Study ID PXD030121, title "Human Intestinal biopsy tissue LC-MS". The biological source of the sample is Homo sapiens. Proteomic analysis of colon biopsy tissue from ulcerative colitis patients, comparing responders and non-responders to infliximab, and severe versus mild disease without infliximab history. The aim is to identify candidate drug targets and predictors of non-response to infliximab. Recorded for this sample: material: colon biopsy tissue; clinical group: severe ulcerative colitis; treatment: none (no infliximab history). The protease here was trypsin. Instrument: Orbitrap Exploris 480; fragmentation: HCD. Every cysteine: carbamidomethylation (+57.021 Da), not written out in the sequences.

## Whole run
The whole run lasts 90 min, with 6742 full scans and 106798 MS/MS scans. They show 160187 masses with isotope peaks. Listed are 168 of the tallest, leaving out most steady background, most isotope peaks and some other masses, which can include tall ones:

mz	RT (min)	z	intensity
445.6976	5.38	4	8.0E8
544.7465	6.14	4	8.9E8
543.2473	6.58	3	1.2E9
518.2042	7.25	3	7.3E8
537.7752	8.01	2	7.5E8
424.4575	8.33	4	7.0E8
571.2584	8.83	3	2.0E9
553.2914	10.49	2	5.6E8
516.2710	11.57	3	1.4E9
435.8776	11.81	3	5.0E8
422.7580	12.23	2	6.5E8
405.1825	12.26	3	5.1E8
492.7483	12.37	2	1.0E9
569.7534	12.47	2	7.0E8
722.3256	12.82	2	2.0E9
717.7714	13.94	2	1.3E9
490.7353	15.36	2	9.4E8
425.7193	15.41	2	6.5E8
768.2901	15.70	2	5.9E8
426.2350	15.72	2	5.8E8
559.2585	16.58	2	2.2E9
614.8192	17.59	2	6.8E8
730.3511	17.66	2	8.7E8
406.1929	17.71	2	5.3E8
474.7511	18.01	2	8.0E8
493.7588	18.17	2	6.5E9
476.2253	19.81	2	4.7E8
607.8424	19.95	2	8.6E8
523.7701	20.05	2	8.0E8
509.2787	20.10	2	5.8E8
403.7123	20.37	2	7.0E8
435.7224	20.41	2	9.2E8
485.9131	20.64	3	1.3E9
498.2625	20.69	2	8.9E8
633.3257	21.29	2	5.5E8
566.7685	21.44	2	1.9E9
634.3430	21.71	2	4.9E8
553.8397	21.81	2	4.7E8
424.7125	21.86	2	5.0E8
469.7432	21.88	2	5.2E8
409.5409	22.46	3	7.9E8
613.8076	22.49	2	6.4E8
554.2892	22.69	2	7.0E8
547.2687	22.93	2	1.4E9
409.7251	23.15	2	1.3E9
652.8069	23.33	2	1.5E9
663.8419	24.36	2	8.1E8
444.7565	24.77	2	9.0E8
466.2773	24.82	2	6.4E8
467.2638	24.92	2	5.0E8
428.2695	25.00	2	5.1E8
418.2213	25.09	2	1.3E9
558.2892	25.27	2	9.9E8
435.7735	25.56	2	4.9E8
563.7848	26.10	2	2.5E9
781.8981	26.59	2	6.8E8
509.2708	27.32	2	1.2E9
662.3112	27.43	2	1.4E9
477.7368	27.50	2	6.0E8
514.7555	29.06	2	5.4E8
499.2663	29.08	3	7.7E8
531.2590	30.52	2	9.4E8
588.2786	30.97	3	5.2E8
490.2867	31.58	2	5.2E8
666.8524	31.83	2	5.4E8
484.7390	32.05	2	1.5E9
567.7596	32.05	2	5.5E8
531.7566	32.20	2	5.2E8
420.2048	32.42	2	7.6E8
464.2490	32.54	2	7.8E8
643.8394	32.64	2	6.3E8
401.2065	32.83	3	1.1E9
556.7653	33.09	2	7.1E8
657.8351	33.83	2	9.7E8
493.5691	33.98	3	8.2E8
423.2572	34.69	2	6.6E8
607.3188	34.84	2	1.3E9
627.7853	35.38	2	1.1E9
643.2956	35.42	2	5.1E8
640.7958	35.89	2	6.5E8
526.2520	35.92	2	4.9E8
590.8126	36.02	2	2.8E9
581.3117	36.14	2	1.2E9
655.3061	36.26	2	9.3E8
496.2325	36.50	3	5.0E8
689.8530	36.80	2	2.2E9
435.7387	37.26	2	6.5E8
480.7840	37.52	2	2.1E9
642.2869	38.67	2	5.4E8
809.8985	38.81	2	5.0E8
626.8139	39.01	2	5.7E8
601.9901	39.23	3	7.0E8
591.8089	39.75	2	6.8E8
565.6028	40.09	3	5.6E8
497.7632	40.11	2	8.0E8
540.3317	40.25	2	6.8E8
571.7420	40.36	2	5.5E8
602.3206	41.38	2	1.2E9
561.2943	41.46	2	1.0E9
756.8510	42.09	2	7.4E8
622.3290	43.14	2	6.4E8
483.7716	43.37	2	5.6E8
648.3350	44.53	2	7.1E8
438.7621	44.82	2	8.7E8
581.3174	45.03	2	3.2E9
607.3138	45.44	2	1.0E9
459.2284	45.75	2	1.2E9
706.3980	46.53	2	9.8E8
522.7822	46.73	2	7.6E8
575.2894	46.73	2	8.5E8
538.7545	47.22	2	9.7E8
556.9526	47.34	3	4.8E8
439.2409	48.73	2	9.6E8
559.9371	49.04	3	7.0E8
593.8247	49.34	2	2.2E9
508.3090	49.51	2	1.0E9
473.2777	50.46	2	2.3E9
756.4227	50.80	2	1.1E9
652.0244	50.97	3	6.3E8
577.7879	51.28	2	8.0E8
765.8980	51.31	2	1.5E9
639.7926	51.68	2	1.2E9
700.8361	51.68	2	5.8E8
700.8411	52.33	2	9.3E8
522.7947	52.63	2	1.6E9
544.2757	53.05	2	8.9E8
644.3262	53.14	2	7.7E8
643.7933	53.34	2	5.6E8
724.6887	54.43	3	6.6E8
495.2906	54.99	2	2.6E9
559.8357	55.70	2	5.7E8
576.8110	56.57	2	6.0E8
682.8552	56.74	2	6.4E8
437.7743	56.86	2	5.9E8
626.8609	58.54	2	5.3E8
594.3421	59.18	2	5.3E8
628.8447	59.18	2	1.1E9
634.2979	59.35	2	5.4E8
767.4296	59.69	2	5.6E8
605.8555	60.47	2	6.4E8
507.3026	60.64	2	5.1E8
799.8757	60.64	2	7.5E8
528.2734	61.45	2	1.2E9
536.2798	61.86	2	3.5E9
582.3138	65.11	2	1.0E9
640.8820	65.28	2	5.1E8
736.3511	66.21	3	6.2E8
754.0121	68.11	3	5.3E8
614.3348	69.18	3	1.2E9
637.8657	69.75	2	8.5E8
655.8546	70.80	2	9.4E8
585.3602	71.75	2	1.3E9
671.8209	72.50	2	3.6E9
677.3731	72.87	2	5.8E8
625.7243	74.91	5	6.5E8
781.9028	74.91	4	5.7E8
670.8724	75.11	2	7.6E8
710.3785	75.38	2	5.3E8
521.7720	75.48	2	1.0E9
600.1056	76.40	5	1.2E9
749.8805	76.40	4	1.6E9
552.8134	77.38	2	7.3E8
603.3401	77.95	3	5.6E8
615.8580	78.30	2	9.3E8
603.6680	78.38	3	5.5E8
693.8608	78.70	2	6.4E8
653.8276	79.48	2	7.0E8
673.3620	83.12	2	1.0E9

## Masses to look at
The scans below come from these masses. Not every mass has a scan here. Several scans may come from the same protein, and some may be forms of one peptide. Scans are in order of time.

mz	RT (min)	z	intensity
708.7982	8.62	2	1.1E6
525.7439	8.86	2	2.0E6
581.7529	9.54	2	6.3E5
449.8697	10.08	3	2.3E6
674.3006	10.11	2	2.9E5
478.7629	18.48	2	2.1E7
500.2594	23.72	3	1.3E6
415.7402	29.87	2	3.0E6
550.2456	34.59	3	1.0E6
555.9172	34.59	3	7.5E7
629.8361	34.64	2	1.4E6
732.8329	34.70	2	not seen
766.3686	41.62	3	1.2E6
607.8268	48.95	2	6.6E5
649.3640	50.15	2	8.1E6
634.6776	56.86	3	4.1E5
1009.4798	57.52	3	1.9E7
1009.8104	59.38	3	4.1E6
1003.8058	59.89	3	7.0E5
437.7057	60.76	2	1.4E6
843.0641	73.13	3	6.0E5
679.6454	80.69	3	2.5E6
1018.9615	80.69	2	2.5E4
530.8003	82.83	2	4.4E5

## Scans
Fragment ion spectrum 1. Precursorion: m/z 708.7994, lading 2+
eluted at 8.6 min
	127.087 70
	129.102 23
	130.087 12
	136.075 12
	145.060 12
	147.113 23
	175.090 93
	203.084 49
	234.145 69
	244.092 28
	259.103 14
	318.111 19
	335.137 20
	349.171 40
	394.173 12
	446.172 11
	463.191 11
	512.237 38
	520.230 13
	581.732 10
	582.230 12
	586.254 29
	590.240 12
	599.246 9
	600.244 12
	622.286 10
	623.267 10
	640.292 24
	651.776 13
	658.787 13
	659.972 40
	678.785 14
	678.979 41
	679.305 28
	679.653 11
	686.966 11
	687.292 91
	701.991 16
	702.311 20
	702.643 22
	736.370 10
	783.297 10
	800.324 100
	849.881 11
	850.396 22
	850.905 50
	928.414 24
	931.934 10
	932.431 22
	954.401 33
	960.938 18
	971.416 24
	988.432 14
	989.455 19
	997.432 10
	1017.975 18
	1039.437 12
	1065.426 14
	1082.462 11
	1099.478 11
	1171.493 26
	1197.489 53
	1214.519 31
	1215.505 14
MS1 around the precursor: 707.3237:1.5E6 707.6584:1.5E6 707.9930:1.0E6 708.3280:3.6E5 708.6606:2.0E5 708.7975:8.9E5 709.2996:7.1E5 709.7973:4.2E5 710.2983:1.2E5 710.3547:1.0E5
Candidates:
1. AMDQK[Carbamyl]CQYDSK | 90%
Annotation: 129.10 = y1-H2O, 130.09 = y1-NH3, 136.08 = imm Y, 147.11 = y1, 175.09 = a2, 203.08 = b2, 234.15 = y2, 244.09 = internal DQ, 318.11 = b3, 349.17 = y3, 446.17 = b4, 512.24 = y4, 599.25 = y9-NH3 2+, 600.24 = b5-NH3, 622.29 = y5-H2O, 623.27 = y5-NH3, 640.29 = y5, 783.30 = y6-NH3, 800.32 = y6, 954.40 = y7-NH3, 971.42 = y7, 1082.46 = y8-NH3, 1099.48 = y8, 1197.49 = y9-NH3, 1214.52 = y9

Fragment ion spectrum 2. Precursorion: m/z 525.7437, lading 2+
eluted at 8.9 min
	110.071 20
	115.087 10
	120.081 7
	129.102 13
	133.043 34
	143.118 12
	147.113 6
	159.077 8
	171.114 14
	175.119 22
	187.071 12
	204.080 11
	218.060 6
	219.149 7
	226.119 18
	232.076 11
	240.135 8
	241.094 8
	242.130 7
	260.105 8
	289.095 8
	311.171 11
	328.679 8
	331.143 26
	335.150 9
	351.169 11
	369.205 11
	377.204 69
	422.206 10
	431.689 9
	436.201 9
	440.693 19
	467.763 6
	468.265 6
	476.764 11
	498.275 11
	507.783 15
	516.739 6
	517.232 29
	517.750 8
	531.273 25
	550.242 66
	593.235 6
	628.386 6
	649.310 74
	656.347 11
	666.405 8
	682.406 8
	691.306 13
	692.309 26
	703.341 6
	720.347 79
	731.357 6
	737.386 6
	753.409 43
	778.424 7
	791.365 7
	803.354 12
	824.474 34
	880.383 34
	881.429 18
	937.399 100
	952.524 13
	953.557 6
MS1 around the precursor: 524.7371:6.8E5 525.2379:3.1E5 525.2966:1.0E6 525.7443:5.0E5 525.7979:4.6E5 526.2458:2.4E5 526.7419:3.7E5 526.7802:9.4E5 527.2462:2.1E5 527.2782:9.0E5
Candidates:
1. IGCAVNTCR | 99%
Annotation: 133.04 = imm C(cam), 143.12 = a2, 171.11 = b2, 175.12 = y1, 204.08 = internal CA-CO, 218.06 = internal GC, 232.08 = internal CA, 289.10 = internal GCA, 331.14 = b3, 335.15 = y2, 431.69 = y7-H2O 2+, 436.20 = y3, 440.69 = y7 2+, 516.74 = p-H2O 2+, 517.23 = p-NH3 2+, 550.24 = y4, 649.31 = y5, 720.35 = y6, 880.38 = y7, 937.40 = y8

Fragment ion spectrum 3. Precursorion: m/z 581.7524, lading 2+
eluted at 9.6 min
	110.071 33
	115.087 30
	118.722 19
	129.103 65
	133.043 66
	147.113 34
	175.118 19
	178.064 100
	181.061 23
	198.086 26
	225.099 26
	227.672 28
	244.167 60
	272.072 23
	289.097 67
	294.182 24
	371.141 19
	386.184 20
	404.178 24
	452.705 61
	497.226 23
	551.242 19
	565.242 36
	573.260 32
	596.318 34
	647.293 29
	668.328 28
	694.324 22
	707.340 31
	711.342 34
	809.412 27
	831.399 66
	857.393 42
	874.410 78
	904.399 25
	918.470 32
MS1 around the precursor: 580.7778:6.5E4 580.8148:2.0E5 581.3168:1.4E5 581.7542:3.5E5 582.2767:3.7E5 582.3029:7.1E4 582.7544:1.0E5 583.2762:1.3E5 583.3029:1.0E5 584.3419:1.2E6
Candidates:
1. CQYDSK[Carbamyl]YR | 85%
Annotation: 133.04 = a1, 175.12 = y1, 272.07 = b2-NH3, 289.10 = b2, 596.32 = y4, 694.32 = y5-NH3, 711.34 = y5, 857.39 = y6-NH3, 874.41 = y6

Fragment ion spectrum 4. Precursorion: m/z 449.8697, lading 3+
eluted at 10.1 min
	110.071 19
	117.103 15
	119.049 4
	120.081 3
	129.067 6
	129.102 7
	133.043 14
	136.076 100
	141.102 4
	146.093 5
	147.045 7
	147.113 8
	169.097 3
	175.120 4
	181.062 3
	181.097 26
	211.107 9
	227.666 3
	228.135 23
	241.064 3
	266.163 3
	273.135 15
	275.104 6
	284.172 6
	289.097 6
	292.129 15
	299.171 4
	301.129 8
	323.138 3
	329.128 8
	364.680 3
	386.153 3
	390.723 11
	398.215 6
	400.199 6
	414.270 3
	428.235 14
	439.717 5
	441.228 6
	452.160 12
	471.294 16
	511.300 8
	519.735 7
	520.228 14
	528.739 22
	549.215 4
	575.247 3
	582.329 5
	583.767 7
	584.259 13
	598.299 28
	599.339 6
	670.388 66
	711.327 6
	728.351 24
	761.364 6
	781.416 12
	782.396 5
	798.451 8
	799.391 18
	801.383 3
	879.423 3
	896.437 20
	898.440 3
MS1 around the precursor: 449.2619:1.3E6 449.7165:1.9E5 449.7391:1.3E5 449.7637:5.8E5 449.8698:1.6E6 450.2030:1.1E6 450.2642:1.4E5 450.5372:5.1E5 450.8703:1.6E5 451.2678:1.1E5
Candidates:
1. YQCPAGCLNHK | 99%
Annotation: 110.07 = imm H, 129.07 = internal AG, 129.10 = y1-H2O, 133.04 = imm C(cam), 136.08 = imm Y, 141.10 = internal PA-CO, 147.11 = y1, 169.10 = internal PA, 266.16 = y2-H2O, 275.10 = b2-NH3, 284.17 = y2, 289.10 = internal QC, 292.13 = b2, 329.13 = internal CPA, 364.68 = y6 2+, 398.22 = y3, 400.20 = y7 2+, 452.16 = b3, 511.30 = y4, 520.23 = y9-NH3 2+, 528.74 = y9 2+, 549.22 = b4, 584.26 = y10-NH3 2+, 711.33 = y6-NH3, 728.35 = y6, 799.39 = y7, 879.42 = y8-NH3, 896.44 = y8
Probable second peptide in the scan: VQAQGPGLK/2 at m/z 449.26, with 228.14 = b2, 299.17 = b3, 414.27 = y4, 471.29 = y5, 670.39 = y7, 798.45 = y8

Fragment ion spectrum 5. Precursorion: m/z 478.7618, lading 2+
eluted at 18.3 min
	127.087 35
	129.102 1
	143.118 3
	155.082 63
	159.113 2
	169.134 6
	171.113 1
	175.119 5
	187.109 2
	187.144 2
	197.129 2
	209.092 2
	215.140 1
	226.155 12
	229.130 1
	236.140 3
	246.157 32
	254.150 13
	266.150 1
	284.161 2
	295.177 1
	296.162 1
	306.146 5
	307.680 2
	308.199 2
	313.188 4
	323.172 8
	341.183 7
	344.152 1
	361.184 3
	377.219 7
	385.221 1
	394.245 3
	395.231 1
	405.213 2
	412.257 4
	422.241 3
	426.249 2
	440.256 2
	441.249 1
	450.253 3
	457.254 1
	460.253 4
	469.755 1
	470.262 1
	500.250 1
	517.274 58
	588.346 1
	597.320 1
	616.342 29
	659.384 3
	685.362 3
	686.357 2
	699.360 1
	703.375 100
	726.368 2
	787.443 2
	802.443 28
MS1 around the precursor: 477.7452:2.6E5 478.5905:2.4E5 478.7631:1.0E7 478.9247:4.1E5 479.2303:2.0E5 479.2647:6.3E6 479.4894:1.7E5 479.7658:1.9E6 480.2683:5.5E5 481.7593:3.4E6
Candidates:
1. GPVSVGVDAR | 99%
Annotation: 127.09 = a2, 155.08 = b2, 159.11 = internal VS-CO, 169.13 = internal PV-CO, 175.12 = y1, 187.11 = internal VS, 197.13 = internal PV, 226.16 = a3, 229.13 = y2-NH3, 236.14 = b3-H2O, 246.16 = y2, 254.15 = b3, 266.15 = internal PVS-H2O, 284.16 = internal PVS, 313.19 = a4, 323.17 = b4-H2O, 341.18 = b4, 361.18 = y3, 412.26 = a5, 422.24 = b5-H2O, 440.26 = b5, 441.25 = y9-H2O 2+, 450.25 = y9 2+, 460.25 = y4, 469.76 = p-H2O 2+, 500.25 = y5-NH3, 517.27 = y5, 616.34 = y6, 685.36 = y7-H2O, 703.38 = y7, 802.44 = y8

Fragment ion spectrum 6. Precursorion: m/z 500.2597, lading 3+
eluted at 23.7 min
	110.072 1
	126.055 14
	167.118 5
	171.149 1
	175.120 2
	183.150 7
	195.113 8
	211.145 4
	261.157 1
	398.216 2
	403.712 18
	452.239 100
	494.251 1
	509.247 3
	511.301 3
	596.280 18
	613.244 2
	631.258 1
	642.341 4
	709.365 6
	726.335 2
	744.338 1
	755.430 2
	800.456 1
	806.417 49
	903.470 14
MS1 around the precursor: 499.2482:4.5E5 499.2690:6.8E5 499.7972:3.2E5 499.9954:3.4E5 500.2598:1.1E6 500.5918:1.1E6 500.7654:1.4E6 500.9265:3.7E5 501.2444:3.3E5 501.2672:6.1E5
Candidates:
1. EDKEEILMLHNK | 90%
Annotation: 110.07 = imm H, 261.16 = y2, 398.22 = y3, 494.25 = p-H2O 3+, 511.30 = y4, 613.24 = b5-H2O, 631.26 = b5, 642.34 = y5, 726.34 = b6-H2O, 744.34 = b6, 755.43 = y6

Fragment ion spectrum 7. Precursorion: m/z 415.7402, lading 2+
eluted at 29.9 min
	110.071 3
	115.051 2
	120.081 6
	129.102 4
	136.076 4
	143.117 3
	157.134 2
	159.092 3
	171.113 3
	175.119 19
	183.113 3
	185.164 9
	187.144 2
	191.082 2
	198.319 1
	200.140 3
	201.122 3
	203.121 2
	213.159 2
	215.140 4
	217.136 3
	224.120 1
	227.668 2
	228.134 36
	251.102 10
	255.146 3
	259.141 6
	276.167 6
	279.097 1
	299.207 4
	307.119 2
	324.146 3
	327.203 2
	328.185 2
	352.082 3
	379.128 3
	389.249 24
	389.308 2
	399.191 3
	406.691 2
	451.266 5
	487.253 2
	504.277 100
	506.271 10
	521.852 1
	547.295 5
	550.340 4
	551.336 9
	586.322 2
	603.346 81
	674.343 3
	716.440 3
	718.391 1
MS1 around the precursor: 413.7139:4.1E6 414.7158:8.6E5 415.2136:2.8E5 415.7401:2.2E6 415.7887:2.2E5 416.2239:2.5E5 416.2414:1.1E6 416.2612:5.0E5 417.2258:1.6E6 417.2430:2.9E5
Candidates:
1. GGLVDITR | 99%
Annotation: 115.05 = b2, 143.12 = internal GL-CO, 171.11 = internal GL, 175.12 = y1, 185.16 = internal LV-CO, 187.14 = internal IT-CO, 200.14 = a3, 213.16 = internal LV, 215.14 = internal IT, 228.13 = b3, 259.14 = y2-NH3, 276.17 = y2, 299.21 = a4, 327.20 = b4, 328.19 = internal LVD, 389.25 = y3, 487.25 = y4-NH3, 504.28 = y4, 586.32 = y5-NH3, 603.35 = y5

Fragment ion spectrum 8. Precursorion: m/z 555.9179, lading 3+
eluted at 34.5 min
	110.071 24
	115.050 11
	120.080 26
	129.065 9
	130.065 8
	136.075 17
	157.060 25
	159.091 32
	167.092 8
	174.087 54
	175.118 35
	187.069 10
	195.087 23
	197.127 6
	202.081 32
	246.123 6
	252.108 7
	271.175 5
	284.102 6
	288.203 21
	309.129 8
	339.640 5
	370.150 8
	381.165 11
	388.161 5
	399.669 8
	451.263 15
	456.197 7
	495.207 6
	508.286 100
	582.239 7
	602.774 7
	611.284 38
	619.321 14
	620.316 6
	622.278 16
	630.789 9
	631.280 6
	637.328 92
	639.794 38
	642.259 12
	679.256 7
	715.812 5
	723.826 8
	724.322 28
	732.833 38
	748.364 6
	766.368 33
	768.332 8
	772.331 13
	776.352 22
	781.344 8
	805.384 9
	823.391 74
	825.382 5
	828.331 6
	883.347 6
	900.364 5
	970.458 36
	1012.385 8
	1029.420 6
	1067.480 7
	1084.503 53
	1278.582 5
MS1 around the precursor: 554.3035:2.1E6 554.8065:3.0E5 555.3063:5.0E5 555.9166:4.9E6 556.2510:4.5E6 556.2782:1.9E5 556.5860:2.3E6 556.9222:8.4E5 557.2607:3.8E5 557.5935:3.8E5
Candidates:
1. NSWGHNFGEEGYIR | 99%
Annotation: 110.07 = imm H, 120.08 = imm F, 136.08 = imm Y, 159.09 = imm W, 167.09 = internal GH-CO, 174.09 = a2, 175.12 = y1, 187.07 = internal GE, 195.09 = internal GH, 202.08 = b2, 252.11 = internal HN, 271.18 = y2-NH3, 288.20 = y2, 309.13 = internal GHN, 339.64 = b6-H2O 2+, 370.15 = b3-H2O, 381.17 = internal WGH, 388.16 = b3, 451.26 = y3, 456.20 = internal GHNF, 495.21 = internal WGHN, 508.29 = y4, 582.24 = b5, 602.77 = y10-NH3 2+, 611.28 = y10 2+, 619.32 = y5-H2O, 630.79 = y11-H2O 2+, 631.28 = y11-NH3 2+, 637.33 = y5, 639.79 = y11 2+, 679.26 = b6-NH3, 723.83 = y12-H2O 2+, 724.32 = y12-NH3 2+, 732.83 = y12 2+, 748.36 = y6-H2O, 766.37 = y6, 776.35 = y13 2+, 805.38 = y7-H2O, 823.39 = y7, 883.35 = b8-NH3, 900.36 = b8, 970.46 = y8, 1012.39 = b9-NH3, 1029.42 = b9, 1067.48 = y9-NH3, 1084.50 = y9, 1278.58 = y11

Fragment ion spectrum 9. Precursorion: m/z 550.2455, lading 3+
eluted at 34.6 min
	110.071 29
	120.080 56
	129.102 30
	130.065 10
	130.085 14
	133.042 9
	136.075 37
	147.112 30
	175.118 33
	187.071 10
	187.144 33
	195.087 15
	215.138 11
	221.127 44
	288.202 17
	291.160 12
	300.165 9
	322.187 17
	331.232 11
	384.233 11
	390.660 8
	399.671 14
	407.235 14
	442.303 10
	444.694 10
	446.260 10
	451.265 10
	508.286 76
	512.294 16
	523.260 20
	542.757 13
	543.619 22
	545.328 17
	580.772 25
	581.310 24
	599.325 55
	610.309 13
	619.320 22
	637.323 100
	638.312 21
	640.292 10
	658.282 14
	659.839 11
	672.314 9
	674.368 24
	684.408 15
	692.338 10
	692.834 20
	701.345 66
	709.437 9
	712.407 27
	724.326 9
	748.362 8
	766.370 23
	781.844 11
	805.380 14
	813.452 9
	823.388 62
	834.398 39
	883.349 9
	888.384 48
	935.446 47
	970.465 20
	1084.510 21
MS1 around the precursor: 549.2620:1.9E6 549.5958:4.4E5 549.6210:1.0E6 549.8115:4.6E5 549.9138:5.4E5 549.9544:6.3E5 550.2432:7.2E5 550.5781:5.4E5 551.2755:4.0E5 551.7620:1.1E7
Candidates:
1. N[Ammonia-loss]SWGHNFGEEGYIR | 35%
2. NSWGHN[Ammonia-loss]FGEEGYIR | 30%
Too few site-determining ions to place the modification firmly.
Annotation under the best match: 110.07 = imm H, 120.08 = imm F, 136.08 = imm Y, 175.12 = y1, 288.20 = y2, 451.27 = y3, 508.29 = y4, 542.76 = y9 2+, 619.32 = y5-H2O, 637.32 = y5, 724.33 = y12-NH3 2+, 748.36 = y6-H2O, 766.37 = y6, 805.38 = y7-H2O, 823.39 = y7, 883.35 = b8, 970.47 = y8, 1084.51 = y9

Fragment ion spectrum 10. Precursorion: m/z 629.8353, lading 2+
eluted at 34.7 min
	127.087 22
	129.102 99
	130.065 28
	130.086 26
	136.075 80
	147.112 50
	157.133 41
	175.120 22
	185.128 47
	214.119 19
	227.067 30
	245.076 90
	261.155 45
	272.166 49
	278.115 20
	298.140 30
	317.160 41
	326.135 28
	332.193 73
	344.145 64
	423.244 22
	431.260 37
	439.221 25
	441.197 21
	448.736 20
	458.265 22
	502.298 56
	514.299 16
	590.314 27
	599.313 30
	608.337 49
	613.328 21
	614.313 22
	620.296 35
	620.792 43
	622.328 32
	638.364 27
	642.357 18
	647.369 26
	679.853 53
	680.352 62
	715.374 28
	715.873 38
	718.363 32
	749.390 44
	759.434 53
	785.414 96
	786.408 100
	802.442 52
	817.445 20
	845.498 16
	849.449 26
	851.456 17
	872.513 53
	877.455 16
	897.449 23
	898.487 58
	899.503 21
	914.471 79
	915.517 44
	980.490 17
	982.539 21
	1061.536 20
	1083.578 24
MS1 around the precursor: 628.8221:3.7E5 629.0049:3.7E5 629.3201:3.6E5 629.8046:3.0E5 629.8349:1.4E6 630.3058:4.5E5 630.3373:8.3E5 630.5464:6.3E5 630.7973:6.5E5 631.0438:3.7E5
Candidates:
1. EDVLK[Carbamyl]EAVANK | 90%
Annotation: 129.10 = y1-H2O, 130.09 = y1-NH3, 147.11 = y1, 227.07 = b2-H2O, 245.08 = b2, 261.16 = y2, 326.14 = b3-H2O, 332.19 = y3, 344.15 = b3, 431.26 = y4, 439.22 = b4-H2O, 458.27 = y8 2+, 502.30 = y5, 613.33 = y6-H2O, 614.31 = y6-NH3, 785.41 = y7-NH3, 802.44 = y7, 898.49 = y8-NH3, 915.52 = y8

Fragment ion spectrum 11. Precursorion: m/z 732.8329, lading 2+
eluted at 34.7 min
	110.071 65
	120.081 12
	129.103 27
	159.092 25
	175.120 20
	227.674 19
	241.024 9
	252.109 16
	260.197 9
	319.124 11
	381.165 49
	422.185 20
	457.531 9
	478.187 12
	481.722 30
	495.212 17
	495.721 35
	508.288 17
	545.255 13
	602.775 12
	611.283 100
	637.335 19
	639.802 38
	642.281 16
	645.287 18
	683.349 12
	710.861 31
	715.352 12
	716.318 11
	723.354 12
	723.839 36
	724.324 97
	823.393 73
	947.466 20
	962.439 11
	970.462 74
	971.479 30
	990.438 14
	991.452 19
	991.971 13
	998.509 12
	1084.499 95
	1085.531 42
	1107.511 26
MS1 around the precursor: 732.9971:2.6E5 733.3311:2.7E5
Relative to scan 8, this peptide measures about 201.08 Da lighter. Shared peaks include scan 8's y1, y4, y5, y7, y8, y9, y10 2+ and y11 2+. Shifted by that mass: that scan's b5 to 381.17 (b3 here).
Candidates:
1. WGHNFGEEGYIR | 99%
Annotation: 110.07 = imm H, 120.08 = imm F, 159.09 = imm W, 175.12 = y1, 252.11 = internal HN, 381.17 = b3, 478.19 = b4-NH3, 495.21 = b4, 508.29 = y4, 602.78 = y10-NH3 2+, 611.28 = y10 2+, 637.34 = y5, 639.80 = y11 2+, 642.28 = b5, 723.84 = p-H2O 2+, 724.32 = p-NH3 2+, 823.39 = y7, 970.46 = y8, 1084.50 = y9

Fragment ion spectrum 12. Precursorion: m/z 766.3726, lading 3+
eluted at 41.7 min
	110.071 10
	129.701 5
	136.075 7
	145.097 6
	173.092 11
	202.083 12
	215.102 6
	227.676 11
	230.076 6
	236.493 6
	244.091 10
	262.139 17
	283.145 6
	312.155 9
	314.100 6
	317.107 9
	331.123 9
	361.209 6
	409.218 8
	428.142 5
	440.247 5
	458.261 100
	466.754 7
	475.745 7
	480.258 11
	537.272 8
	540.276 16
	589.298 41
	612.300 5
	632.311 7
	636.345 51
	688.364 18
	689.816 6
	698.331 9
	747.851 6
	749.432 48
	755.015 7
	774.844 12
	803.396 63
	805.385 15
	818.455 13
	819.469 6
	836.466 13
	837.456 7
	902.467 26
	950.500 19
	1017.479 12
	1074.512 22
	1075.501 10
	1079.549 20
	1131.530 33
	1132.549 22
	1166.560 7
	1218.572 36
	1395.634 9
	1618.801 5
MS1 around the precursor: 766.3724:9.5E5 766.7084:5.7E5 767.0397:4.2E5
Candidates:
1. TAVHAGVISNESGGDVDVMPVDK | 99%
Annotation: 110.07 = imm H, 145.10 = a2, 173.09 = b2, 202.08 = internal SN, 215.10 = internal DV, 230.08 = internal GGD, 244.09 = internal NE, 262.14 = y2, 312.16 = internal PVD, 317.11 = internal SGGD, 331.12 = internal SNE, 361.21 = y3, 409.22 = b4, 440.25 = y4-H2O, 458.26 = y4, 466.75 = b10-H2O 2+, 480.26 = b5, 537.27 = b6, 540.28 = b11 2+, 589.30 = y5, 612.30 = b13 2+, 632.31 = b14-NH3 2+, 636.35 = b7, 688.36 = y6, 689.82 = b15-NH3 2+, 698.33 = b15 2+, 747.85 = b16 2+, 749.43 = b8, 774.84 = y15 2+, 803.40 = y7, 805.39 = b17 2+, 818.46 = b9-H2O, 836.47 = b9, 902.47 = y8, 950.50 = b10, 1017.48 = y9, 1074.51 = y10, 1079.55 = b11, 1131.53 = y11, 1166.56 = b12, 1218.57 = y12, 1395.63 = b15

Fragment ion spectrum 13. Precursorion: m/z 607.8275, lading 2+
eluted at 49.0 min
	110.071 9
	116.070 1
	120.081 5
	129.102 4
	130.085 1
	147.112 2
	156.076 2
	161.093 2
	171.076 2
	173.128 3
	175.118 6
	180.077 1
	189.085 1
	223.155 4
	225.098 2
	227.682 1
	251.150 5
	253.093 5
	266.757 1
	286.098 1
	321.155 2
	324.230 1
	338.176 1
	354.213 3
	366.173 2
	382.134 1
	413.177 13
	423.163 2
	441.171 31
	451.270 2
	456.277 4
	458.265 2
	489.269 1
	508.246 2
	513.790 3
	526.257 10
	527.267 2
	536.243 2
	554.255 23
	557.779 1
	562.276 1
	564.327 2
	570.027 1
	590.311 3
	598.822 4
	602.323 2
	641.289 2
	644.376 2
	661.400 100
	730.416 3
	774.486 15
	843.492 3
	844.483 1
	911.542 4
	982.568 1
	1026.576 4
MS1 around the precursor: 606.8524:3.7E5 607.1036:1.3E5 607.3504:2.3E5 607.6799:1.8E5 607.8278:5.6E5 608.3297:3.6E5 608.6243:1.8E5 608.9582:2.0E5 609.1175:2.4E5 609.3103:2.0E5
Candidates:
1. STDHIPILYR | 99%
Annotation: 110.07 = imm H, 161.09 = a2, 171.08 = b2-H2O, 175.12 = y1, 189.09 = b2, 223.16 = internal HI-CO, 225.10 = internal DH-CO, 251.15 = internal HI, 253.09 = internal DH, 286.10 = b3-H2O, 321.16 = y2-NH3, 324.23 = internal IPI, 338.18 = y2, 366.17 = internal DHI, 413.18 = a4, 423.16 = b4-H2O, 441.17 = b4, 451.27 = y3, 456.28 = y7 2+, 513.79 = y8 2+, 526.26 = a5, 536.24 = b5-H2O, 554.26 = b5, 598.82 = p-H2O 2+, 644.38 = y5-NH3, 661.40 = y5, 774.49 = y6, 911.54 = y7, 1026.58 = y8

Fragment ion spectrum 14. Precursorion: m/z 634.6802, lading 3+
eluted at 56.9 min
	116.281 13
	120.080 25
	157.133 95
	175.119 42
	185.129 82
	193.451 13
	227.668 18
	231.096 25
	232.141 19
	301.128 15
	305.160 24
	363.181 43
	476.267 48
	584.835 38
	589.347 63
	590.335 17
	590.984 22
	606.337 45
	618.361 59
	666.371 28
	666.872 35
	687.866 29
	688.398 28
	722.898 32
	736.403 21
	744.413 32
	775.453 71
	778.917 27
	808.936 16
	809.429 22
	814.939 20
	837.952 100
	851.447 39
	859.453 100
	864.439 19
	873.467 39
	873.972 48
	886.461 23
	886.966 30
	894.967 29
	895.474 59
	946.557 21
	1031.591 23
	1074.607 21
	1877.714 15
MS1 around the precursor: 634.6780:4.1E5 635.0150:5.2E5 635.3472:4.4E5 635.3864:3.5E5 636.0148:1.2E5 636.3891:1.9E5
Candidates:
1. LATELYHQK[Carbamyl]SVLIMGR | 90%
Annotation: 157.13 = a2, 175.12 = y1, 185.13 = b2, 231.10 = internal TE, 232.14 = y2, 301.13 = internal YH, 363.18 = y3, 476.27 = y4, 589.35 = y5, 606.34 = y10 2+, 687.87 = y11 2+, 744.41 = y12 2+, 775.45 = y7, 808.94 = y13 2+, 859.45 = y14 2+, 886.46 = y15-NH3 2+, 886.97 = y15-NH3 2+ M+1, 894.97 = y15 2+, 895.47 = y15 2+ M+1, 946.56 = y8, 1074.61 = y9

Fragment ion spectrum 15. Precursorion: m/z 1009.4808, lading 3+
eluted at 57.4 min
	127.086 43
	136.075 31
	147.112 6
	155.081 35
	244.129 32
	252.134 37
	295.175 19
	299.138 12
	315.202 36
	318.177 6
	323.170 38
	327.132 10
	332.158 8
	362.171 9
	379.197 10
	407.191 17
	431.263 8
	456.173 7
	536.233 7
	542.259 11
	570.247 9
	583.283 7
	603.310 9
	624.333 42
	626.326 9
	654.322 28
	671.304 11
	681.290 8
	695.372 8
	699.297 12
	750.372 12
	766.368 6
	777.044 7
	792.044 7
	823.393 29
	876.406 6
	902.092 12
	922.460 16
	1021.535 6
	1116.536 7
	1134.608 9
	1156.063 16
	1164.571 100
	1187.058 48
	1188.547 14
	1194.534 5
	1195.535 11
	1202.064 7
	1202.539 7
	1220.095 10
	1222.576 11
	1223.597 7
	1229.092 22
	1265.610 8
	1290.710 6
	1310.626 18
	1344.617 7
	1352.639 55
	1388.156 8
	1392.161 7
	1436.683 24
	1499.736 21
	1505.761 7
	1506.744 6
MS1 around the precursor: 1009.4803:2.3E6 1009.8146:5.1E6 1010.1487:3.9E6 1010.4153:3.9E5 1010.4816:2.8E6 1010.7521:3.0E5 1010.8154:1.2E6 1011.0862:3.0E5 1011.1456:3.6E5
Candidates:
1. SGVYYEPSCTQNVNHGVLVVGYGDLNGK | 99%
Annotation: 136.08 = imm Y, 147.11 = y1, 244.13 = b3, 318.18 = y3, 379.20 = a4, 407.19 = b4, 431.26 = y4, 456.17 = internal YYE, 542.26 = a5, 570.25 = b5, 603.31 = y6, 671.30 = a6, 681.29 = b6-H2O, 699.30 = b6, 766.37 = y7, 823.39 = y8, 922.46 = y9, 1021.54 = y10, 1134.61 = y11, 1156.06 = y22-NH3 2+, 1164.57 = y22 2+, 1220.10 = y23-H2O 2+, 1229.09 = y23 2+, 1290.71 = y13, 1310.63 = y24 2+, 1392.16 = y25 2+

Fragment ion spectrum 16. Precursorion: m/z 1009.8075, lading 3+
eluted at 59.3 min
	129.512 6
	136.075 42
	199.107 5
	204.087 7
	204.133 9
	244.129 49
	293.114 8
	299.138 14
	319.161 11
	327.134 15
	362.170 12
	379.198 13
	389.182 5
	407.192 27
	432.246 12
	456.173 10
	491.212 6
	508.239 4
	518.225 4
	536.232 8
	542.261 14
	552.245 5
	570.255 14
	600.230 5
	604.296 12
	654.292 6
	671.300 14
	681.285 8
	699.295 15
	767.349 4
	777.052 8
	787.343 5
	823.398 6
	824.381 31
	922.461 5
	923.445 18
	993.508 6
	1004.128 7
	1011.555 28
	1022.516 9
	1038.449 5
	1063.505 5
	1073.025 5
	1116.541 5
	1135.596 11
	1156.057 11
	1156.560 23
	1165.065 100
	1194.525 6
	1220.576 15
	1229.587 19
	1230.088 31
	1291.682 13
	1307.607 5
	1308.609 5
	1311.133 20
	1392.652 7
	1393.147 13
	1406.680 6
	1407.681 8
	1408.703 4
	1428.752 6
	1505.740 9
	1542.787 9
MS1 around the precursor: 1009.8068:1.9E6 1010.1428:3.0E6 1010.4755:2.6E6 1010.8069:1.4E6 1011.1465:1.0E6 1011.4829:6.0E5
Compared with scan 15, this peptide measures about 0.98 Da heavier. Recurring here: scan 15's b3, b4, b5 and b6. Shifted by that mass: scan 15's y3 to 319.16, y4 to 432.25, y6 to 604.30, y7 to 767.35, y8 to 824.38.
Candidates:
1. SGVYYEPSCTQNVNHGVLVVGYGDLN[Deamidated]GK | 99%
Annotation: 136.08 = imm Y, 204.13 = y2, 244.13 = b3, 293.11 = internal YE, 299.14 = internal YY-CO, 319.16 = y3, 327.13 = internal YY, 379.20 = a4, 389.18 = b4-H2O, 407.19 = b4, 432.25 = y4, 456.17 = internal YYE, 542.26 = a5, 552.25 = b5-H2O, 570.26 = b5, 604.30 = y6, 671.30 = a6, 681.29 = b6-H2O, 699.30 = b6, 767.35 = y7, 824.38 = y8, 923.45 = y9, 1004.13 = p-NH3 3+, 1022.52 = y10, 1073.03 = y20 2+, 1116.54 = y21 2+, 1135.60 = y11, 1156.06 = y22-H2O 2+, 1156.56 = y22-NH3 2+, 1165.07 = y22 2+, 1220.58 = y23-H2O 2+, 1229.59 = y23 2+, 1230.09 = y23 2+ M+1, 1291.68 = y13, 1311.13 = y24 2+, 1392.65 = y25 2+, 1393.15 = y25 2+ M+1, 1428.75 = y14, 1542.79 = y15

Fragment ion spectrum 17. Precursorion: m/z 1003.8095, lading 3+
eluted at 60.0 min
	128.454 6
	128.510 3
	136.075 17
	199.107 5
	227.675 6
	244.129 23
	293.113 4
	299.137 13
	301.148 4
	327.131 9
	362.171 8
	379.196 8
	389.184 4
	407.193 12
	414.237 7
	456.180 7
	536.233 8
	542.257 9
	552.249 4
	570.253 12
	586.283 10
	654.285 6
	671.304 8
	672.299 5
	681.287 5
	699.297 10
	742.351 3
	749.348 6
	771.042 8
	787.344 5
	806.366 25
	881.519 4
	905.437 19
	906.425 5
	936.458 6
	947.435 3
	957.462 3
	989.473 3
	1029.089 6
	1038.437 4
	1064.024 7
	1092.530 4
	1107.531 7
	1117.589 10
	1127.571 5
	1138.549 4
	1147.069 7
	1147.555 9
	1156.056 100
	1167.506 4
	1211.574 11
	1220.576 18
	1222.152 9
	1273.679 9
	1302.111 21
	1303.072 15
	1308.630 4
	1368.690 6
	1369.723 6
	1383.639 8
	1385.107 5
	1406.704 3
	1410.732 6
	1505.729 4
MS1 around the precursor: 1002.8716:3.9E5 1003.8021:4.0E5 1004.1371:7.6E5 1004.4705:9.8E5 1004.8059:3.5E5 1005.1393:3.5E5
Relative to scan 15, this peptide measures about 17.01 Da lighter. The peaks in common include that scan's b3, b4, b5 and b6. Moved by the same mass: that scan's y6 to 586.28, y7 to 749.35, y8 to 806.37, y9 to 905.44, y11 to 1117.59.
Candidates:
1. SGVYYEPSCTQNVNHGVLVVGYGDLN[Ammonia-loss]GK | 70%
Annotation: 136.08 = imm Y, 199.11 = y4-NH3 2+, 244.13 = b3, 293.11 = internal YE, 299.14 = internal YY-CO, 301.15 = y3, 327.13 = internal YY, 379.20 = a4, 389.18 = b4-H2O, 407.19 = b4, 414.24 = y4, 542.26 = a5, 552.25 = b5-H2O, 570.25 = b5, 586.28 = y6, 671.30 = a6, 681.29 = b6-H2O, 699.30 = b6, 749.35 = y7, 806.37 = y8, 905.44 = y9, 1064.02 = y20 2+, 1107.53 = y21 2+, 1117.59 = y11, 1147.07 = y22-H2O 2+, 1147.56 = y22-NH3 2+, 1156.06 = y22 2+, 1211.57 = y23-H2O 2+, 1220.58 = y23 2+, 1273.68 = y13, 1302.11 = y24 2+, 1383.64 = y25 2+, 1410.73 = y14

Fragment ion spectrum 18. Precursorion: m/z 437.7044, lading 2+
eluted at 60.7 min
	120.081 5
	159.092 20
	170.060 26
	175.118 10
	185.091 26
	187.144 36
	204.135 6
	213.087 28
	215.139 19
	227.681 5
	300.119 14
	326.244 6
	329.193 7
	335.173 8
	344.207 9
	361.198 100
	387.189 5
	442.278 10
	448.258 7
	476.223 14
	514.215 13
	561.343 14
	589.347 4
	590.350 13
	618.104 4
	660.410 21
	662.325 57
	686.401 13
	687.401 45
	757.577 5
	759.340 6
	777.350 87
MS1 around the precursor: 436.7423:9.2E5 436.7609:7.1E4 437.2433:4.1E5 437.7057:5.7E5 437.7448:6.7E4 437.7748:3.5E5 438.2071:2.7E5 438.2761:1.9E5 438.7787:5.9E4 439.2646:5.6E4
Candidates:
1. PDSVDWR | 99%
Annotation: 159.09 = imm W, 175.12 = y1, 185.09 = a2, 213.09 = b2, 300.12 = b3, 361.20 = y2, 476.22 = y3, 514.22 = b5, 662.33 = y5, 759.34 = y6-H2O, 777.35 = y6

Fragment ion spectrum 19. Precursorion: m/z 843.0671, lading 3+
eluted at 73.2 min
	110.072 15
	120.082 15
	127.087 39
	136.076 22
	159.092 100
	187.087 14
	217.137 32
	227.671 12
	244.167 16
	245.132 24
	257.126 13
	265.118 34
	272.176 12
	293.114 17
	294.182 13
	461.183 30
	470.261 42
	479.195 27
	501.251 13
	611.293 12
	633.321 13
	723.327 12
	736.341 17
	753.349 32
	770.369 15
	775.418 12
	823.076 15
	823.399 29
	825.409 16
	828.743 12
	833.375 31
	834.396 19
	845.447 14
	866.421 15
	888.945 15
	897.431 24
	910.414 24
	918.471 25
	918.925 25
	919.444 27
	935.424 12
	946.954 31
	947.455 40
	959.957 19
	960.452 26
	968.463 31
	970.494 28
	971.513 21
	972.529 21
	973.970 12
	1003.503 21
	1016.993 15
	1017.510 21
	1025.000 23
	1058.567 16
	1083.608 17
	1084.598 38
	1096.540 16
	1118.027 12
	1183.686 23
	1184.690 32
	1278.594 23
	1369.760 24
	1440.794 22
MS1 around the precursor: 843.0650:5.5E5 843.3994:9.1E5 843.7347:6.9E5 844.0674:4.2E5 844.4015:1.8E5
Candidates:
1. EYWLVK[Carbamyl]NSWGHNFGEEGYIR | 40%
Annotation: 110.07 = imm H, 120.08 = imm F, 136.08 = imm Y, 159.09 = imm W, 265.12 = a2, 293.11 = b2, 461.18 = b3-H2O, 479.20 = b3, 611.29 = y10 2+, 770.37 = b12-H2O 2+, 823.40 = y7, 833.38 = y14 2+, 910.41 = y15-NH3 2+, 918.93 = y15 2+, 959.96 = y16-NH3 2+, 960.45 = y16-NH3 2+ M+1, 968.46 = y16 2+, 1025.00 = y17 2+, 1118.03 = y18 2+, 1278.59 = y11

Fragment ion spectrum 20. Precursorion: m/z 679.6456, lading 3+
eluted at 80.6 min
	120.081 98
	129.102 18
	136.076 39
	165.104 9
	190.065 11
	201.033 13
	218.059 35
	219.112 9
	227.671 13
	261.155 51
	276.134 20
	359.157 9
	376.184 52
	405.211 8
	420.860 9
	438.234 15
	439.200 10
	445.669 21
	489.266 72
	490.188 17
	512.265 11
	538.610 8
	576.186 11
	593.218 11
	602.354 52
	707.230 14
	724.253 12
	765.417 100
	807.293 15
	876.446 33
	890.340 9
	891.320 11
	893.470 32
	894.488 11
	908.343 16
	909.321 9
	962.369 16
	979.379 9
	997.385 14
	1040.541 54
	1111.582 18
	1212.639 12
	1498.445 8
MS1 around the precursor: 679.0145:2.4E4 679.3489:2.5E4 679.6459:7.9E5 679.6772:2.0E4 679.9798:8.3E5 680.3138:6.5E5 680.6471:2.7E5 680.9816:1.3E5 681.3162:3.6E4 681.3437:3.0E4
Candidates:
1. GCNGGFMTTAFQYIIDNK | 99%
Annotation: 120.08 = imm F, 129.10 = y1-H2O, 136.08 = imm Y, 190.07 = a2, 218.06 = b2, 219.11 = internal AF, 261.16 = y2, 276.13 = internal FQ, 359.16 = y3-NH3, 376.18 = y3, 405.21 = internal QYI, 438.23 = y7-H2O 2+, 439.20 = internal FQY, 489.27 = y4, 512.27 = y8-NH3 2+, 576.19 = b6-NH3, 593.22 = b6, 602.35 = y5, 707.23 = b7-NH3, 724.25 = b7, 765.42 = y6, 807.29 = b8-H2O, 876.45 = y7-NH3, 893.47 = y7, 908.34 = b9-H2O, 909.32 = b9-NH3, 979.38 = b10-H2O, 997.39 = b10, 1040.54 = y8, 1111.58 = y9, 1212.64 = y10

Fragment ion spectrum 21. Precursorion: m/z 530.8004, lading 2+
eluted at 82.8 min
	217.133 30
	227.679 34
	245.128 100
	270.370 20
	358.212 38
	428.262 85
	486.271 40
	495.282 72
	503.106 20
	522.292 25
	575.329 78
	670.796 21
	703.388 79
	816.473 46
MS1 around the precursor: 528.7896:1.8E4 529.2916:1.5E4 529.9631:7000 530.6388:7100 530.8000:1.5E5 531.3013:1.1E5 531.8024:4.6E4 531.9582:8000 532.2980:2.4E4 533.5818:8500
Candidates:
1. FPLQFKH[Oxidation]K | 15%
2. MLLGQKSQR | 10%
Annotation under the best match: 217.13 = a2, 245.13 = b2, 358.21 = b3, 428.26 = y3, 486.27 = b4, 575.33 = y4, 703.39 = y5, 816.47 = y6

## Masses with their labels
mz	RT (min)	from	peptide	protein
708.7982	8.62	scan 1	AMDQK[Carbamyl]CQYDSK	CTSS
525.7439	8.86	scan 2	IGCAVNTCR	CRISPLD2
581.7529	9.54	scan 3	CQYDSK[Carbamyl]YR	CTSS
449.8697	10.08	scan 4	YQCPAGCLNHK	CRISPLD2
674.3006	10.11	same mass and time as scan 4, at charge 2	YQCPAGCLNHK	CRISPLD2
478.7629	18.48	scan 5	GPVSVGVDAR	CTSS
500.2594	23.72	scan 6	EDKEEILMLHNK	CRISPLD2
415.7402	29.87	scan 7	GGLVDITR	CRISPLD2
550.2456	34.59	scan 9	N[Ammonia-loss]SWGHNFGEEGYIR (only a guess)	CTSS, if the peptide is right
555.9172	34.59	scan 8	NSWGHNFGEEGYIR	CTSS
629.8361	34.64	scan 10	EDVLK[Carbamyl]EAVANK	CTSS
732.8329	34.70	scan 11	WGHNFGEEGYIR	CTSS
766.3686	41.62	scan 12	TAVHAGVISNESGGDVDVMPVDK	CRISPLD2
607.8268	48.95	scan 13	STDHIPILYR	GFPT1
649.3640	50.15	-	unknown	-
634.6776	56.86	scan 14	LATELYHQK[Carbamyl]SVLIMGR	GFPT1
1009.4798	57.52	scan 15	SGVYYEPSCTQNVNHGVLVVGYGDLNGK	CTSS
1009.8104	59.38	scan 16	SGVYYEPSCTQNVNHGVLVVGYGDLN[Deamidated]GK	CTSS
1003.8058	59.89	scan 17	SGVYYEPSCTQNVNHGVLVVGYGDLN[Ammonia-loss]GK (uncertain)	CTSS, if the peptide is right
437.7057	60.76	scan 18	PDSVDWR	CTSS
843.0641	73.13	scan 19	EYWLVK[Carbamyl]NSWGHNFGEEGYIR (only a guess)	CTSS, if the peptide is right
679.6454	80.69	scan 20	GCNGGFMTTAFQYIIDNK	CTSS
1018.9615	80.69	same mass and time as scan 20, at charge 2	GCNGGFMTTAFQYIIDNK	CTSS
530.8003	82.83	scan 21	FPLQFKH[Oxidation]K (only a guess)	-

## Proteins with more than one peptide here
- Scans 1, 3, 5, 8, 10, 11, 15, 16, 18 and 20: 9 peptides of Cathepsin S (CTSS, P25774). These scans cover residues 116-122, 179-196, 208-220, 235-255, 264-291 and 298-311 of its 331 residues. Scans 9, 17 and 19 may belong here too.
- Scans 2, 4, 6, 7 and 12: 5 peptides of Cysteine-rich secretory protein LCCL domain-containing 2 (CRISPLD2, Q9H0B8). These scans cover residues 54-65, 173-181, 306-316, 345-352 and 442-464 of its 497 residues.
- Scans 13 and 14: 2 peptides of Glutamine--fructose-6-phosphate aminotransferase [isomerizing] 1 (GFPT1, Q06210). These scans cover residues 218-227 and 548-563 of its 699 residues.